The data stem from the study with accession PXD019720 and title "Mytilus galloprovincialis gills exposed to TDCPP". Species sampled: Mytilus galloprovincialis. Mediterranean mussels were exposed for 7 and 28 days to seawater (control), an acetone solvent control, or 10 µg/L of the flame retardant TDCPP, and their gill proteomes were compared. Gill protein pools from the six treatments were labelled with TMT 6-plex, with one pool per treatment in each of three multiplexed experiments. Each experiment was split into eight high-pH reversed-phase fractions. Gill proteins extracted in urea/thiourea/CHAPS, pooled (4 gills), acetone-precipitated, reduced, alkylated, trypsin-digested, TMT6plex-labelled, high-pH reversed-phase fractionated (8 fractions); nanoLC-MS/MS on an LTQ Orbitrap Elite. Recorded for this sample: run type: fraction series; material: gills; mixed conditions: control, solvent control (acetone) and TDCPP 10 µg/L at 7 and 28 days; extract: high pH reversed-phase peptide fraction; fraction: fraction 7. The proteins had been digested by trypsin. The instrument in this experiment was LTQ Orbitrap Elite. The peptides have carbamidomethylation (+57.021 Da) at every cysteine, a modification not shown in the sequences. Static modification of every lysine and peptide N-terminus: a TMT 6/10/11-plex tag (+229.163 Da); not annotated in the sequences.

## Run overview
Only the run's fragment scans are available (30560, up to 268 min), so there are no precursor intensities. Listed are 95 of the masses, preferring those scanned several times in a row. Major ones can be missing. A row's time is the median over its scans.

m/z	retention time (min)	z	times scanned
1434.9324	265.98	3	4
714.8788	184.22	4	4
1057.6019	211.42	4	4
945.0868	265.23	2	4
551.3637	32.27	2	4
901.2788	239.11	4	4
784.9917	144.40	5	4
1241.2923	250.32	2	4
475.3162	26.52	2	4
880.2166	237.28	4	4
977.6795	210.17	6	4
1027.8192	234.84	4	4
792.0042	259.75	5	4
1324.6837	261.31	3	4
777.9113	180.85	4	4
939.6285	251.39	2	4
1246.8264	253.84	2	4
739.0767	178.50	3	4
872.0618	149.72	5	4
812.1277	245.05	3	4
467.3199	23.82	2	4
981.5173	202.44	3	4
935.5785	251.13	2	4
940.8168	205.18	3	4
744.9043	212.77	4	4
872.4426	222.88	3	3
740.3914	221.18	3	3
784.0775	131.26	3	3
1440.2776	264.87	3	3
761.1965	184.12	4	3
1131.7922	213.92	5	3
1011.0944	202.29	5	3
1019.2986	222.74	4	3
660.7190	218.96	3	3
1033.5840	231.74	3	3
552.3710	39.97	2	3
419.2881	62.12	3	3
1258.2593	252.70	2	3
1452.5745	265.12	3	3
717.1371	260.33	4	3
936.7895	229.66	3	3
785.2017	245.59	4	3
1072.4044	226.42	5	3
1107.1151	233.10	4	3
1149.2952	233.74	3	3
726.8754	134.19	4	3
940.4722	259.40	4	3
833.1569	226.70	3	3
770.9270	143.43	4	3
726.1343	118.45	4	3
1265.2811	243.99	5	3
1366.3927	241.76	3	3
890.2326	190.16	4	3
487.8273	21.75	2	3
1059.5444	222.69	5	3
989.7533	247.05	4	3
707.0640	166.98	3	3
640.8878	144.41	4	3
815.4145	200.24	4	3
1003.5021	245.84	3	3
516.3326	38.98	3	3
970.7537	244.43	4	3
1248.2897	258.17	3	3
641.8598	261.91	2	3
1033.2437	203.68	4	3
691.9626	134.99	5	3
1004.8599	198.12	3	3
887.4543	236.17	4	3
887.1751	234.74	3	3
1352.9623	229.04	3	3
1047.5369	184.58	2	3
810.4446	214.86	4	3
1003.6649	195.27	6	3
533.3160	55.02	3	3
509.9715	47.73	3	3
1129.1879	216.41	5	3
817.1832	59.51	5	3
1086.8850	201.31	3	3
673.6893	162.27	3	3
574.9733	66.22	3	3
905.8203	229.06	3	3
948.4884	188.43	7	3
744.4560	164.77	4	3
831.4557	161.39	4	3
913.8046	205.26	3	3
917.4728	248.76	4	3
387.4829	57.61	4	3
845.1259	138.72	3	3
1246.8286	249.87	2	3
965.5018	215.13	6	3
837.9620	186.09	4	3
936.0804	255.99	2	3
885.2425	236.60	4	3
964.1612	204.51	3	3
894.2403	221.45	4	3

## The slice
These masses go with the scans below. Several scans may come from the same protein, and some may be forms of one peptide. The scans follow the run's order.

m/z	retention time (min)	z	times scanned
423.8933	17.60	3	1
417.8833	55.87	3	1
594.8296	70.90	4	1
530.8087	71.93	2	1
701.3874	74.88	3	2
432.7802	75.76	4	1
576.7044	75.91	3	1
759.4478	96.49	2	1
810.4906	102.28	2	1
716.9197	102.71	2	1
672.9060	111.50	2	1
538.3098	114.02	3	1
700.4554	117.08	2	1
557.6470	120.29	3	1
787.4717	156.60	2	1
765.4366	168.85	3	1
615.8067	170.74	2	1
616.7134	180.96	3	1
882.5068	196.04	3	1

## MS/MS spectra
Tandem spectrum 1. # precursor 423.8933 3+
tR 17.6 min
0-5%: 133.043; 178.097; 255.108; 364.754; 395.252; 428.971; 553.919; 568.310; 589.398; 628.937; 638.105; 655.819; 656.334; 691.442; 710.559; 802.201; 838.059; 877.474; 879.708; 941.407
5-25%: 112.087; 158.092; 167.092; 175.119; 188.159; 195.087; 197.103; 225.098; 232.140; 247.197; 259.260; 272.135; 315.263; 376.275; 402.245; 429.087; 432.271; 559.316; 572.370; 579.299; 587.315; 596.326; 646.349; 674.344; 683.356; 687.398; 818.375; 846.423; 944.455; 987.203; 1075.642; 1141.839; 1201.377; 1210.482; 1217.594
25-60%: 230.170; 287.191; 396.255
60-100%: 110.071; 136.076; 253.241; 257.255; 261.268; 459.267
Assignments:
immonium H 110.071
y4 459.267
immonium Y 136.076
tag ion 230.170
a2 396.255
b1 287.191
y6 683.356
y1 175.119
y5 596.326
b3 587.315
y2-NH3 272.135
a3 559.316
internal SH-CO 197.103
y3 402.245
y5-NH3 579.299
a4 646.349
y7 846.423
internal HG-CO 167.092
b4 674.344
y1-NH3 158.092
immonium R-NH3 112.087
internal SH 225.098
internal HG 195.087
b4-H2O 656.334
Peptide candidates:
* GHYSHGLNR [99%]
From: Malate dehydrogenase (MGAL_10B027421, A0A8B6GUL8)

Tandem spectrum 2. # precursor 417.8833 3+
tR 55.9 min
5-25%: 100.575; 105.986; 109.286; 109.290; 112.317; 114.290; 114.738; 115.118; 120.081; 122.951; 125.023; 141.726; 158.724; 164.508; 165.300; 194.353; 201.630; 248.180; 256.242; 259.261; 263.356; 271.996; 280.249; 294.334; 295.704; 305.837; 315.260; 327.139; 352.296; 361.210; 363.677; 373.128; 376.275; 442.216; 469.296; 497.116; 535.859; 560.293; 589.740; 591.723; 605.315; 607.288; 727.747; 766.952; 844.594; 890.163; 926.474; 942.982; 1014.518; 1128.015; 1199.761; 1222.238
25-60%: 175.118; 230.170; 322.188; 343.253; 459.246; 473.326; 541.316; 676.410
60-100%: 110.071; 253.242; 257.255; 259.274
Assignments:
immonium H 110.071
tag ion 230.170
y2 322.188
y3 459.246
b1 343.253
y1 175.118
b3-CH4SO 541.316
b3 605.315
y4 560.293
a1 315.260
y3-NH3 442.216
immonium F 120.081
Peptide candidates:
* LM(ox)DSTHFR [99%]
From: Fibrinogen-related protein 8 (A0A0C5Q4F6)

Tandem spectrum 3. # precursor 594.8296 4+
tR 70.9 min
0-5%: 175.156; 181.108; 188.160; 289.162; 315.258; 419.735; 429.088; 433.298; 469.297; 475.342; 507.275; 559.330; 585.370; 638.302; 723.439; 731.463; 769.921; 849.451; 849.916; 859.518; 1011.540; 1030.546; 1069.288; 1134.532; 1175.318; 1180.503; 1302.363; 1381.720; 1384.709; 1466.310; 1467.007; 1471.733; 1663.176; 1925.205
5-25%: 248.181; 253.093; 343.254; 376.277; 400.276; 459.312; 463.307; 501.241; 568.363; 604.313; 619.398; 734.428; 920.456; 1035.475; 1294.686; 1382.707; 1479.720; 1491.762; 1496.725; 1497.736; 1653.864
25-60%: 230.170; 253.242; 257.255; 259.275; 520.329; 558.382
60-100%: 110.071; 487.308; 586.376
Assignments:
immonium H 110.071
b4 586.376
b3 487.308
a4 558.382
tag ion 230.170
y3 520.329
y4 619.398
y12 1653.864
y1 376.277
internal HD 253.093
a3 459.312
y5 734.428
y2 463.307
b1 343.254
b2 400.276
b4-H2O 568.363
y11^2 769.921
b6^2 419.735
y6 849.451
b3-H2O 469.297
b5 723.439
a1 315.258
Peptide candidates:
* LGSVHDSSGTKDDVGSK [99%]
From: Nesprin-1 (MGAL_10B088968, A0A8B6F2T3)

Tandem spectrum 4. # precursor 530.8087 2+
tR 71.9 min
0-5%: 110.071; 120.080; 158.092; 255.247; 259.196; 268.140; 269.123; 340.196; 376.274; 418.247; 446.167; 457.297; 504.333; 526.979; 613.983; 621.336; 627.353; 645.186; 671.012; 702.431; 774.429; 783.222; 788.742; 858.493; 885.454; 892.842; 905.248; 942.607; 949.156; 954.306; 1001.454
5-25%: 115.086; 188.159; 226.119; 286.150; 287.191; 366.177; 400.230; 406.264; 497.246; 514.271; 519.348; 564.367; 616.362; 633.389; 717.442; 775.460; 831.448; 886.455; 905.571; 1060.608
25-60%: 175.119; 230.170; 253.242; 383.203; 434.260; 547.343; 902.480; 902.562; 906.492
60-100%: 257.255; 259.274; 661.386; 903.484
Assignments:
b4 661.386
b2 434.260
b3 547.343
y1 175.119
tag ion 230.170
y3-NH3 383.203
y3 400.230
y4-NH3 497.246
b1 287.191
a3 519.348
a2 406.264
precursor 1060.608
y4 514.271
a4 633.389
y2-NH3 286.150
immonium F 120.080
y6 774.429
y1-NH3 158.092
y5 627.353
a1 259.196
Peptide candidates:
* GFINPQR [98%]
From: glutamine--fructose-6-phosphate transaminase (isomerizing) (MGAL_10B021185, A0A8B6EZL0)

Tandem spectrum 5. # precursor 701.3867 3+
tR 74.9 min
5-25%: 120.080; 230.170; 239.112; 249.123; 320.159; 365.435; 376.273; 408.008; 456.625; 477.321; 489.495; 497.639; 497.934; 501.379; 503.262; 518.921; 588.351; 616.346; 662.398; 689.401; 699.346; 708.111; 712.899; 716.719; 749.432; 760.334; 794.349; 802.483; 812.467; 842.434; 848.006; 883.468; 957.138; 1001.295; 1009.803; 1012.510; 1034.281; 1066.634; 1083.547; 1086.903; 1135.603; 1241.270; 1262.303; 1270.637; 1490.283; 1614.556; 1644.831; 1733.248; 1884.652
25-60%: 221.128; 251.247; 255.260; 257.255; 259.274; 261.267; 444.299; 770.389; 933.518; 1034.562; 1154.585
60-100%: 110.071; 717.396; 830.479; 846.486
Assignments:
b5 717.396
b6 830.479
y6 846.486
immonium H 110.071
y8 1034.562
y7 933.518
tag ion 230.170
a6 802.483
y5 749.432
b6-H2O 812.467
b4 616.346
y9 1135.603
y4 662.398
b3 503.262
y1 376.273
y2 477.321
a5 689.401
internal HT 239.112
y3-NH3 588.351
Peptide candidates:
* SGELTLHTTSPSGQTK [99%]
From: Nesprin-1 (MGAL_10B088968, A0A8B6F2T3)

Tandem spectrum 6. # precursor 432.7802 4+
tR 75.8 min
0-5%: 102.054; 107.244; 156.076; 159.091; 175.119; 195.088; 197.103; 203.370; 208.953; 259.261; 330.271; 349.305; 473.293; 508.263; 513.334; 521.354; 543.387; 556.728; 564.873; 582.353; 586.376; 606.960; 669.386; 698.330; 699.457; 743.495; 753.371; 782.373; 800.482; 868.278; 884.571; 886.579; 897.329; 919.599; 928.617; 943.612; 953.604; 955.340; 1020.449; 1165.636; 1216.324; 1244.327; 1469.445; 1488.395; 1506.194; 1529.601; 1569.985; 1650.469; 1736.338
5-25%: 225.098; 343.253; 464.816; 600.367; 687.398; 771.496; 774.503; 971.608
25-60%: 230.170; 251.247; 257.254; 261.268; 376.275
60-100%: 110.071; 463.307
Assignments:
y2 463.307
immonium H 110.071
tag ion 230.170
y1 376.275
y3 600.367
y4 687.398
b4^2 464.816
internal SH 225.098
b1 343.253
b6^2 564.873
immonium E 102.054
y4-H2O 669.386
internal SH-CO 197.103
internal KVEL 699.457
y3-H2O 582.353
b4 928.617
internal KVE 586.376
y5 800.482
b5^2 521.354
Peptide candidates:
* LKVELSHSK [99%]
From: RNA-binding protein 4 (MGAL_10B054948, A0A8B6F942)

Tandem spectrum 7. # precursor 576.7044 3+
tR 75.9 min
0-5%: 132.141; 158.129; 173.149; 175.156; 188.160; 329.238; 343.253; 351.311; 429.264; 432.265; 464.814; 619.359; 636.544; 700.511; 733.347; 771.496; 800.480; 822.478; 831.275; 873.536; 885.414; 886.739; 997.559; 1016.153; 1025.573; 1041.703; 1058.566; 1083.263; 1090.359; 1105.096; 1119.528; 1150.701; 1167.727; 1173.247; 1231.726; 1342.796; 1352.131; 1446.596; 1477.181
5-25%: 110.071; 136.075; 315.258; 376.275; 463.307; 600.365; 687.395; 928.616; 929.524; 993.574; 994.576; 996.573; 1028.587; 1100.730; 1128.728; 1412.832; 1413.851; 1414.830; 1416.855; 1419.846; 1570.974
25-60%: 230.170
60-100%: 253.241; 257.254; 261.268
The same neutral mass as scan 6, in a different charge state and at about the same time. The peaks in common include that scan's b1, b4, b4^2, y1, y2, y3, y4 and y5.
Assignments:
tag ion 230.170
y2 463.307
immonium H 110.071
y1 376.275
y7 1028.587
y4 687.395
b4 928.616
y3 600.365
a1 315.258
b6 1128.728
y6 929.524
b1 343.253
y5 800.480
b5 1041.703
b2 700.511
b4^2 464.814
Peptide candidates:
* LKVELSHSK [99%]
From: RNA-binding protein 4 (MGAL_10B054948, A0A8B6F942)

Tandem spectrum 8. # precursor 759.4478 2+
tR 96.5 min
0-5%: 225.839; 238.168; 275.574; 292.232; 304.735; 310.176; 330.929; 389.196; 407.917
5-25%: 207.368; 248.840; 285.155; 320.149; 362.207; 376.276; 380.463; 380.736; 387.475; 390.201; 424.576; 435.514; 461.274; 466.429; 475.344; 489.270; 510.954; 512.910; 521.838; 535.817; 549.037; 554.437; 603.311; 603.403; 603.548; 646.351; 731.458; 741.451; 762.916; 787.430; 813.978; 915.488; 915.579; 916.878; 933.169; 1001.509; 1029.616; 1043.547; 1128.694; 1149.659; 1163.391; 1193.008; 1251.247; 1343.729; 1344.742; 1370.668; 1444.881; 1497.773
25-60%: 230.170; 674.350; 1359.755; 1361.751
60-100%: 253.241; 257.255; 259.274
Assignments:
tag ion 230.170
b4 674.350
b1 390.201
b5 787.430
a1 362.207
b6 915.488
b3 603.311
y1 376.276
y2 475.344
y4 731.458
y3 603.403
a2 461.274
b7 1043.547
a4 646.351
y8 1128.694
y7 1029.616
b2 489.270
internal VNA 285.155
y6 915.579
Peptide candidates:
* CVNALQQVK [99%]
From: glutamine--fructose-6-phosphate transaminase (isomerizing) (MGAL_10B021185, A0A8B6EZL0)

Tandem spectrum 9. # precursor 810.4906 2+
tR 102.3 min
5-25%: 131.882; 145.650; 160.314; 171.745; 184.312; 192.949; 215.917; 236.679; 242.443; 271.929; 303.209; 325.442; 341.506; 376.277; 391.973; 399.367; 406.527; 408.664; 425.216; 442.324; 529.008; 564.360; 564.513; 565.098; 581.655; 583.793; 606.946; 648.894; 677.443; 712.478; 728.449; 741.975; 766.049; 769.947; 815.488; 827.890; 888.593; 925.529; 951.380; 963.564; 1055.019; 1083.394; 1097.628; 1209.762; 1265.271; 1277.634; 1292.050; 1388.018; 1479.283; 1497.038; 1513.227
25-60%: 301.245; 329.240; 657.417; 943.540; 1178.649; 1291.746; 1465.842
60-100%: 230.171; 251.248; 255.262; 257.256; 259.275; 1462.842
Assignments:
tag ion 230.171
y10 1291.746
b1 329.240
y9 1178.649
a1 301.245
b4 657.417
b7 943.540
b2 442.324
b6 815.488
y3 564.360
b5 728.449
y4 677.443
y7 963.564
b7-H2O 925.529
y1 376.277
Peptide candidates:
* VISQASQLSTK [99%]
From: Nesprin-1 (MGAL_10B088968, A0A8B6F2T3)

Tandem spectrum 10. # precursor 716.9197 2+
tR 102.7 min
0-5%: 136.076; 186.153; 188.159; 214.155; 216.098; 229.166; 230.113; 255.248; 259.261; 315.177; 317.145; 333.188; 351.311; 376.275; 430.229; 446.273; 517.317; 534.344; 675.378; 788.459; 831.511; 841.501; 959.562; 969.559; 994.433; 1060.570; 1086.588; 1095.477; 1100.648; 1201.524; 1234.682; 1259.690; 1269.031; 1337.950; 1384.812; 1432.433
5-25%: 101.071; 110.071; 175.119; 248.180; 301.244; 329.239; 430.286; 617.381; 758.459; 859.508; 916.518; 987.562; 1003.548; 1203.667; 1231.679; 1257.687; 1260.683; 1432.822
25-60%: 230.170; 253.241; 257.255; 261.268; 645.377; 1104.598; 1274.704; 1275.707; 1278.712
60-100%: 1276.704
Assignments:
tag ion 230.170
y10 1104.598
b4 645.377
b5 758.459
a1 301.244
y1 175.119
y9 1003.548
b7 987.562
precursor 1432.822
b6 859.508
b1 329.239
immonium Q 101.071
b2 430.286
y8 916.518
a4 617.381
y3-H2O 315.177
y7 788.459
b3 517.317
b6-H2O 841.501
y10-H2O 1086.588
y4 446.273
y3 333.188
internal TSQ 317.145
b8 1100.648
internal TSQL 430.229
y6 675.378
a6 831.511
b7-H2O 969.559
Peptide candidates:
* VTSQLTQLSAR [99%]
From: Nesprin-1 (MGAL_10B088968, A0A8B6F2T3)

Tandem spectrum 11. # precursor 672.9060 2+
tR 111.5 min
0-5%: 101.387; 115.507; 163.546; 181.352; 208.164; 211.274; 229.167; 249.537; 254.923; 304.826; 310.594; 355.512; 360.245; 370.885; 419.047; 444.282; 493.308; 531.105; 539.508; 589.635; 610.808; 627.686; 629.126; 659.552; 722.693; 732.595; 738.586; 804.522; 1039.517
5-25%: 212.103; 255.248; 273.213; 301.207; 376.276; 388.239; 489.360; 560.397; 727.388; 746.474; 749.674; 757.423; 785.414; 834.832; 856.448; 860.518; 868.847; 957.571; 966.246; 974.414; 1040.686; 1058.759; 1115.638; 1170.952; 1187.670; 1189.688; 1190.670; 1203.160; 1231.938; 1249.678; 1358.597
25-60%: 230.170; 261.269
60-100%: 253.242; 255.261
Assignments:
tag ion 230.170
y6 957.571
y3 560.397
b1 301.207
y2 489.360
b2 388.239
y1 376.276
b6 856.448
y5 860.518
a1 273.213
a5 757.423
y4 746.474
b5 785.414
a2 360.245
Peptide candidates:
* ASPNWALK [98%]
From: VWFA domain-containing protein (MGAL_10B084204, A0A8B6ELA5)

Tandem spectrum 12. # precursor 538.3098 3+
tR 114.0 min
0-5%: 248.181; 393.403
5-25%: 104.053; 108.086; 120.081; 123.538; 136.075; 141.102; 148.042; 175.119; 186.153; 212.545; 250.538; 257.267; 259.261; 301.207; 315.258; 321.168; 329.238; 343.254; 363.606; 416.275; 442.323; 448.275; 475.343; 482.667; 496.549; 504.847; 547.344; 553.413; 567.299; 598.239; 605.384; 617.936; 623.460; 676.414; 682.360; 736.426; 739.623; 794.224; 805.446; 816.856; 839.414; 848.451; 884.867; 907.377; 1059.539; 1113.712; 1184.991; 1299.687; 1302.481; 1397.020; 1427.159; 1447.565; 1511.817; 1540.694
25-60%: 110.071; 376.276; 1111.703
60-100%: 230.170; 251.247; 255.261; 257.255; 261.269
Assignments:
tag ion 230.170
y1 376.276
b3 605.384
b2 442.323
immonium Y 136.075
b1 329.238
b4 736.426
b5-H2O 805.446
y4 676.414
immonium M 104.053
y2 475.343
Peptide candidates:
* VLYMSNNSVK [90%]
From: Dynein axonemal light chain 1 (MGAL_10B006083, A0A8B6GI86)

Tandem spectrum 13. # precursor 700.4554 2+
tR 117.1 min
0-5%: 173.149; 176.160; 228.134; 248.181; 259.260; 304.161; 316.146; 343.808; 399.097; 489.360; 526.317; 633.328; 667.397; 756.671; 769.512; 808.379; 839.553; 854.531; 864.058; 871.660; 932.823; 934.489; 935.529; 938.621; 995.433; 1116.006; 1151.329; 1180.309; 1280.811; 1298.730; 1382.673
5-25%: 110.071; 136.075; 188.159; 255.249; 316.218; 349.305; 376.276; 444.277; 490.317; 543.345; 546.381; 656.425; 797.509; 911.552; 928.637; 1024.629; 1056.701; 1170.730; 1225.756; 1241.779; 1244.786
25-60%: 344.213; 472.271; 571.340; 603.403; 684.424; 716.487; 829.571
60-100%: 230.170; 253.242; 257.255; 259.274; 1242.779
Assignments:
tag ion 230.170
b3 571.340
b2 472.271
b4 684.424
y5 716.487
y4 603.403
y6 829.571
b1 344.213
a3 543.345
y1 376.276
b5 797.509
y7 928.637
a2 444.277
b7 911.552
y8 1056.701
a1 316.218
a4 656.425
b8 1024.629
y3 546.381
b6 854.531
a5 769.512
b4-NH3 667.397
y2 489.360
internal QV 228.134
Peptide candidates:
* NQVILGGIK [99%]
From: glutamine--fructose-6-phosphate transaminase (isomerizing) (MGAL_10B021185, A0A8B6EZL0)

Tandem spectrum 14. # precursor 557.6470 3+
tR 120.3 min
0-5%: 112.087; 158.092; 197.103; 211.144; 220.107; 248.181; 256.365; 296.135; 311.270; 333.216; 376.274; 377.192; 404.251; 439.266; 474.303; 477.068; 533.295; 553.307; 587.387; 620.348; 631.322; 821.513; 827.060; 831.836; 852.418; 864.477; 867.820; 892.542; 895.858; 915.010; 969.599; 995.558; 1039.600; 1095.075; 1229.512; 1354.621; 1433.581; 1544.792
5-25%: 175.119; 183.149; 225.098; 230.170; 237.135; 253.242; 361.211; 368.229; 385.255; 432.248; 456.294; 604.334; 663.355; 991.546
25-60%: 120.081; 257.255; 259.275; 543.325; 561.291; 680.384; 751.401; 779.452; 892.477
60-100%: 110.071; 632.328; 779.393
Assignments:
b4 632.328
b5 779.393
immonium H 110.071
y5 543.325
b3 561.291
y6 680.384
immonium F 120.081
a5 751.401
b6 892.477
y7 779.452
tag ion 230.170
y3-NH3 368.229
a4 604.334
y1 175.119
y4 456.294
y3 385.255
internal HS 225.098
b7 991.546
b2 432.248
b1 361.211
internal VH 237.135
internal PI-CO 183.149
y6-NH3 663.355
y4-NH3 439.266
y8 892.542
internal HSA 296.135
a3 533.295
internal PI 211.144
a1 333.216
internal HS-CO 197.103
y9 1039.600
immonium R-NH3 112.087
a2 404.251
y11^2 620.348
y1-NH3 158.092
Peptide candidates:
* MAEAFIVHSAPIR [99%]
From: UDP-glucose:glycoprotein glucosyltransferase (MGAL_10B055210, A0A8B6CDP2)

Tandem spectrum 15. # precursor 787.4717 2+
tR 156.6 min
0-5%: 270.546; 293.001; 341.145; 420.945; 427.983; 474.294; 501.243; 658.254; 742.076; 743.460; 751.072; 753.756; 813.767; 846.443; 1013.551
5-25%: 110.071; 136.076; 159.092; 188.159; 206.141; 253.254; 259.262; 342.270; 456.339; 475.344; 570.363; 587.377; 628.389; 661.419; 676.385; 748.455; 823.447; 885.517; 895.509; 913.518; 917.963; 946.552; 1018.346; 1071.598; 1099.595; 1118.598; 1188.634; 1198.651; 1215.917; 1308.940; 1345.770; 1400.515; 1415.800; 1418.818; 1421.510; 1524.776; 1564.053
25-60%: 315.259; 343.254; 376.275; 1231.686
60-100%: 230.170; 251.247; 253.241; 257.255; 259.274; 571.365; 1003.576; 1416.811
Assignments:
tag ion 230.170
b3 571.365
y7 1003.576
a1 315.259
y1 376.275
b1 343.254
y9 1231.686
y6 946.552
b2 456.339
b7 913.518
y2 475.344
y4 748.455
y8 1118.598
b8 1099.595
y3 661.419
b4 628.389
a8 1071.598
b7-H2O 895.509
immonium W 159.092
a7 885.517
Peptide candidates:
* ILDGPTSWVK [99%]
From: NADH dehydrogenase [ubiquinone] 1 beta subcomplex subunit 10 (MGAL_10B075031, A0A8B6D4L4)

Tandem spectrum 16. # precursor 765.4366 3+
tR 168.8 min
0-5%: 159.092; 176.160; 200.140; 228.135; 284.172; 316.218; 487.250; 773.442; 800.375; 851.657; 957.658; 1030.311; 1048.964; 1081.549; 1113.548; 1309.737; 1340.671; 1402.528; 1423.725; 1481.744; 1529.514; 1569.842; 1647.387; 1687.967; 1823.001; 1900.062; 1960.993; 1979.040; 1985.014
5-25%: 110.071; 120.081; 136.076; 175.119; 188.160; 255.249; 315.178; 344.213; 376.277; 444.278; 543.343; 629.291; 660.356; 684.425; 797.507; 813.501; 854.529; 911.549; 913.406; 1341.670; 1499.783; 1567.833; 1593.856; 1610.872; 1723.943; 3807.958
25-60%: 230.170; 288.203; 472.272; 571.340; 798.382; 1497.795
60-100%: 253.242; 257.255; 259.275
Against scan 13, this peptide measures about 894.39 Da heavier. Recurring here: that scan's b1, b2, b3, b4, b5, b6 and b7. Shifted by that mass: that scan's y4 to 1497.795 (y11 here), y5 to 1610.872 (y12 here).
Assignments:
y6 798.382
tag ion 230.170
b3 571.340
b2 472.272
y11 1497.795
y2 288.203
y1 175.119
b4 684.425
y12 1610.872
b1 344.213
a3 543.343
b5 797.507
a2 444.278
b7 911.549
y7 913.406
immonium Y 136.076
y12-NH3 1593.856
b6 854.529
a1 316.218
internal QV-CO 200.140
internal QV 228.135
y4-NH3 487.250
Peptide candidates:
* NQVILGGIKDYMSEIR [99%]
From: glutamine--fructose-6-phosphate transaminase (isomerizing) (MGAL_10B021185, A0A8B6EZL0)

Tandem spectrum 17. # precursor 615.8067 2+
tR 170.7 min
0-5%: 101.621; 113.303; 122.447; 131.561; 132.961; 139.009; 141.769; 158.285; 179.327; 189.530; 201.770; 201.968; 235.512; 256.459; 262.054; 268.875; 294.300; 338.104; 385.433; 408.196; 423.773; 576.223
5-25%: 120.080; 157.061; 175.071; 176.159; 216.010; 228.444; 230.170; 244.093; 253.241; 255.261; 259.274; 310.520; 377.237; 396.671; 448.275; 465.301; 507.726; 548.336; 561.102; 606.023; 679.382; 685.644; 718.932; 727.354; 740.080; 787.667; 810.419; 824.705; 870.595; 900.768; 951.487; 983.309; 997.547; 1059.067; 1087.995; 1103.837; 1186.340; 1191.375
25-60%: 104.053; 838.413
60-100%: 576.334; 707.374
Assignments:
b4 707.374
b3 576.334
b5 838.413
immonium M 104.053
a4 679.382
b2 448.275
tag ion 230.170
a5 810.419
y2-H2O 175.071
b1 377.237
a3 548.336
b6 951.487
immonium F 120.080
Peptide candidates:
* FAQMMLSSS [95%]
From: Fibrinogen-related protein 8 (A0A0C5Q4F6)

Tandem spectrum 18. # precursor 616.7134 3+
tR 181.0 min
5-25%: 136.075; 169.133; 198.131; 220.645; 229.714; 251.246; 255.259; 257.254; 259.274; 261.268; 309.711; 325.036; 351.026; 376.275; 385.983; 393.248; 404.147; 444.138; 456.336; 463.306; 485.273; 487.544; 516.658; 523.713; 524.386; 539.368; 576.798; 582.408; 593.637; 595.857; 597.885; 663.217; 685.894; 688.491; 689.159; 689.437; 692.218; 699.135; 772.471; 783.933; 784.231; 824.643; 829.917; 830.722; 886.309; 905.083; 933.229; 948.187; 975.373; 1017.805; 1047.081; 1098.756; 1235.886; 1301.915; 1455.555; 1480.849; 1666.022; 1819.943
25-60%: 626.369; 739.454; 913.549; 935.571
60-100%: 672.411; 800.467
Assignments:
b5 800.467
b4 672.411
y3 626.369
y6 935.571
y4 739.454
b6 913.549
a5 772.471
b2 456.336
y2 463.306
y1 376.275
immonium Y 136.075
b3-H2O 539.368
Peptide candidates:
* LLTDQIPVLYSK [99%]
From: glutamine--fructose-6-phosphate transaminase (isomerizing) (MGAL_10B021185, A0A8B6EZL0)

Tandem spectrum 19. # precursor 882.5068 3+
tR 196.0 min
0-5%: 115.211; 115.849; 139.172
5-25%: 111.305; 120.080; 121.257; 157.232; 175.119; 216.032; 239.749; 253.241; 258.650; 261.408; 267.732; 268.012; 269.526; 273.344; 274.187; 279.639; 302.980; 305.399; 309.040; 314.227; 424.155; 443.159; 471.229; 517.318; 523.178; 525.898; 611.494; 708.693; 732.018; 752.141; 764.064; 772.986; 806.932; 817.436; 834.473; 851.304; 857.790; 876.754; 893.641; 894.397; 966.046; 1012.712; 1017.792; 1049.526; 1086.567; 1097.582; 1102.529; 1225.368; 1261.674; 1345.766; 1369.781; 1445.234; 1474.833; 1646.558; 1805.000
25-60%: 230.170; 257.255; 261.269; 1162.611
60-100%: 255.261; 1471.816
Assignments:
y13 1471.816
tag ion 230.170
y10 1162.611
y9 1049.526
y1 175.119
y2 274.187
y11 1261.674
b5 817.436
b3 517.318
immonium F 120.080
Peptide candidates:
* LSSWNKPIVIGEEFAIEVR [90%]
From: Galectin (AM593_04087, A0A3L5TSU7)

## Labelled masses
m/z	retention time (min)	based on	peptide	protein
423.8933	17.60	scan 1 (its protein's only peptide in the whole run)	GHYSHGLNR	Malate dehydrogenase (A0A8B6GUL8) (rests on one peptide)
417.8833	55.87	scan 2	LM(ox)DSTHFR	Fibrinogen-related protein 8 (A0A0C5Q4F6)
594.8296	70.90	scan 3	LGSVHDSSGTKDDVGSK	Nesprin-1 (A0A8B6F2T3)
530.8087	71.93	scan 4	GFINPQR	glutamine--fructose-6-phosphate transaminase (isomerizing) (A0A8B6EZL0)
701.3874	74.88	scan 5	SGELTLHTTSPSGQTK	Nesprin-1 (A0A8B6F2T3)
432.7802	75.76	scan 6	LKVELSHSK	RNA-binding protein 4 (A0A8B6F942)
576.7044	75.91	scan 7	LKVELSHSK	RNA-binding protein 4 (A0A8B6F942)
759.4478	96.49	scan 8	CVNALQQVK	glutamine--fructose-6-phosphate transaminase (isomerizing) (A0A8B6EZL0)
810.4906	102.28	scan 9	VISQASQLSTK	Nesprin-1 (A0A8B6F2T3)
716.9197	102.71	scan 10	VTSQLTQLSAR	Nesprin-1 (A0A8B6F2T3)
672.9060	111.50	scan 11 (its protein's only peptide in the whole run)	ASPNWALK	VWFA domain-containing protein (A0A8B6ELA5) (rests on one peptide)
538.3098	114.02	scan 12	VLYMSNNSVK	Dynein axonemal light chain 1 (A0A8B6GI86)
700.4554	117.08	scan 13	NQVILGGIK	glutamine--fructose-6-phosphate transaminase (isomerizing) (A0A8B6EZL0)
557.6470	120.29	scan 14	MAEAFIVHSAPIR	UDP-glucose:glycoprotein glucosyltransferase (A0A8B6CDP2)
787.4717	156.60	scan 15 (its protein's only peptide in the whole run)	ILDGPTSWVK	NADH dehydrogenase [ubiquinone] 1 beta subcomplex subunit 10 (A0A8B6D4L4) (rests on one peptide)
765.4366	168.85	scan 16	NQVILGGIKDYMSEIR	glutamine--fructose-6-phosphate transaminase (isomerizing) (A0A8B6EZL0)
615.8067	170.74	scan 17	FAQMMLSSS	Fibrinogen-related protein 8 (A0A0C5Q4F6)
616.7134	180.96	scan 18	LLTDQIPVLYSK	glutamine--fructose-6-phosphate transaminase (isomerizing) (A0A8B6EZL0)
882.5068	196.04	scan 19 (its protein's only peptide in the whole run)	LSSWNKPIVIGEEFAIEVR	Galectin (A0A3L5TSU7) (rests on one peptide)

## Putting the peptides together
- Scans 2 and 17: 2 peptides of Fibrinogen-related protein 8 (A0A0C5Q4F6). These scans cover residues 149-156 and 241-249 of its 249 residues.
- Scans 3, 5, 9 and 10: 4 peptides of Nesprin-1 (MGAL_10B088968, A0A8B6F2T3). These scans cover residues 1713-1723, 2143-2153, 2450-2465 and 2625-2641 of its 3531 residues.
- Scans 4, 8, 13, 16 and 18: 5 peptides of glutamine--fructose-6-phosphate transaminase (isomerizing) (MGAL_10B021185, A0A8B6EZL0). These scans cover residues 49-60, 82-88, 198-213 and 451-459 of its 530 residues.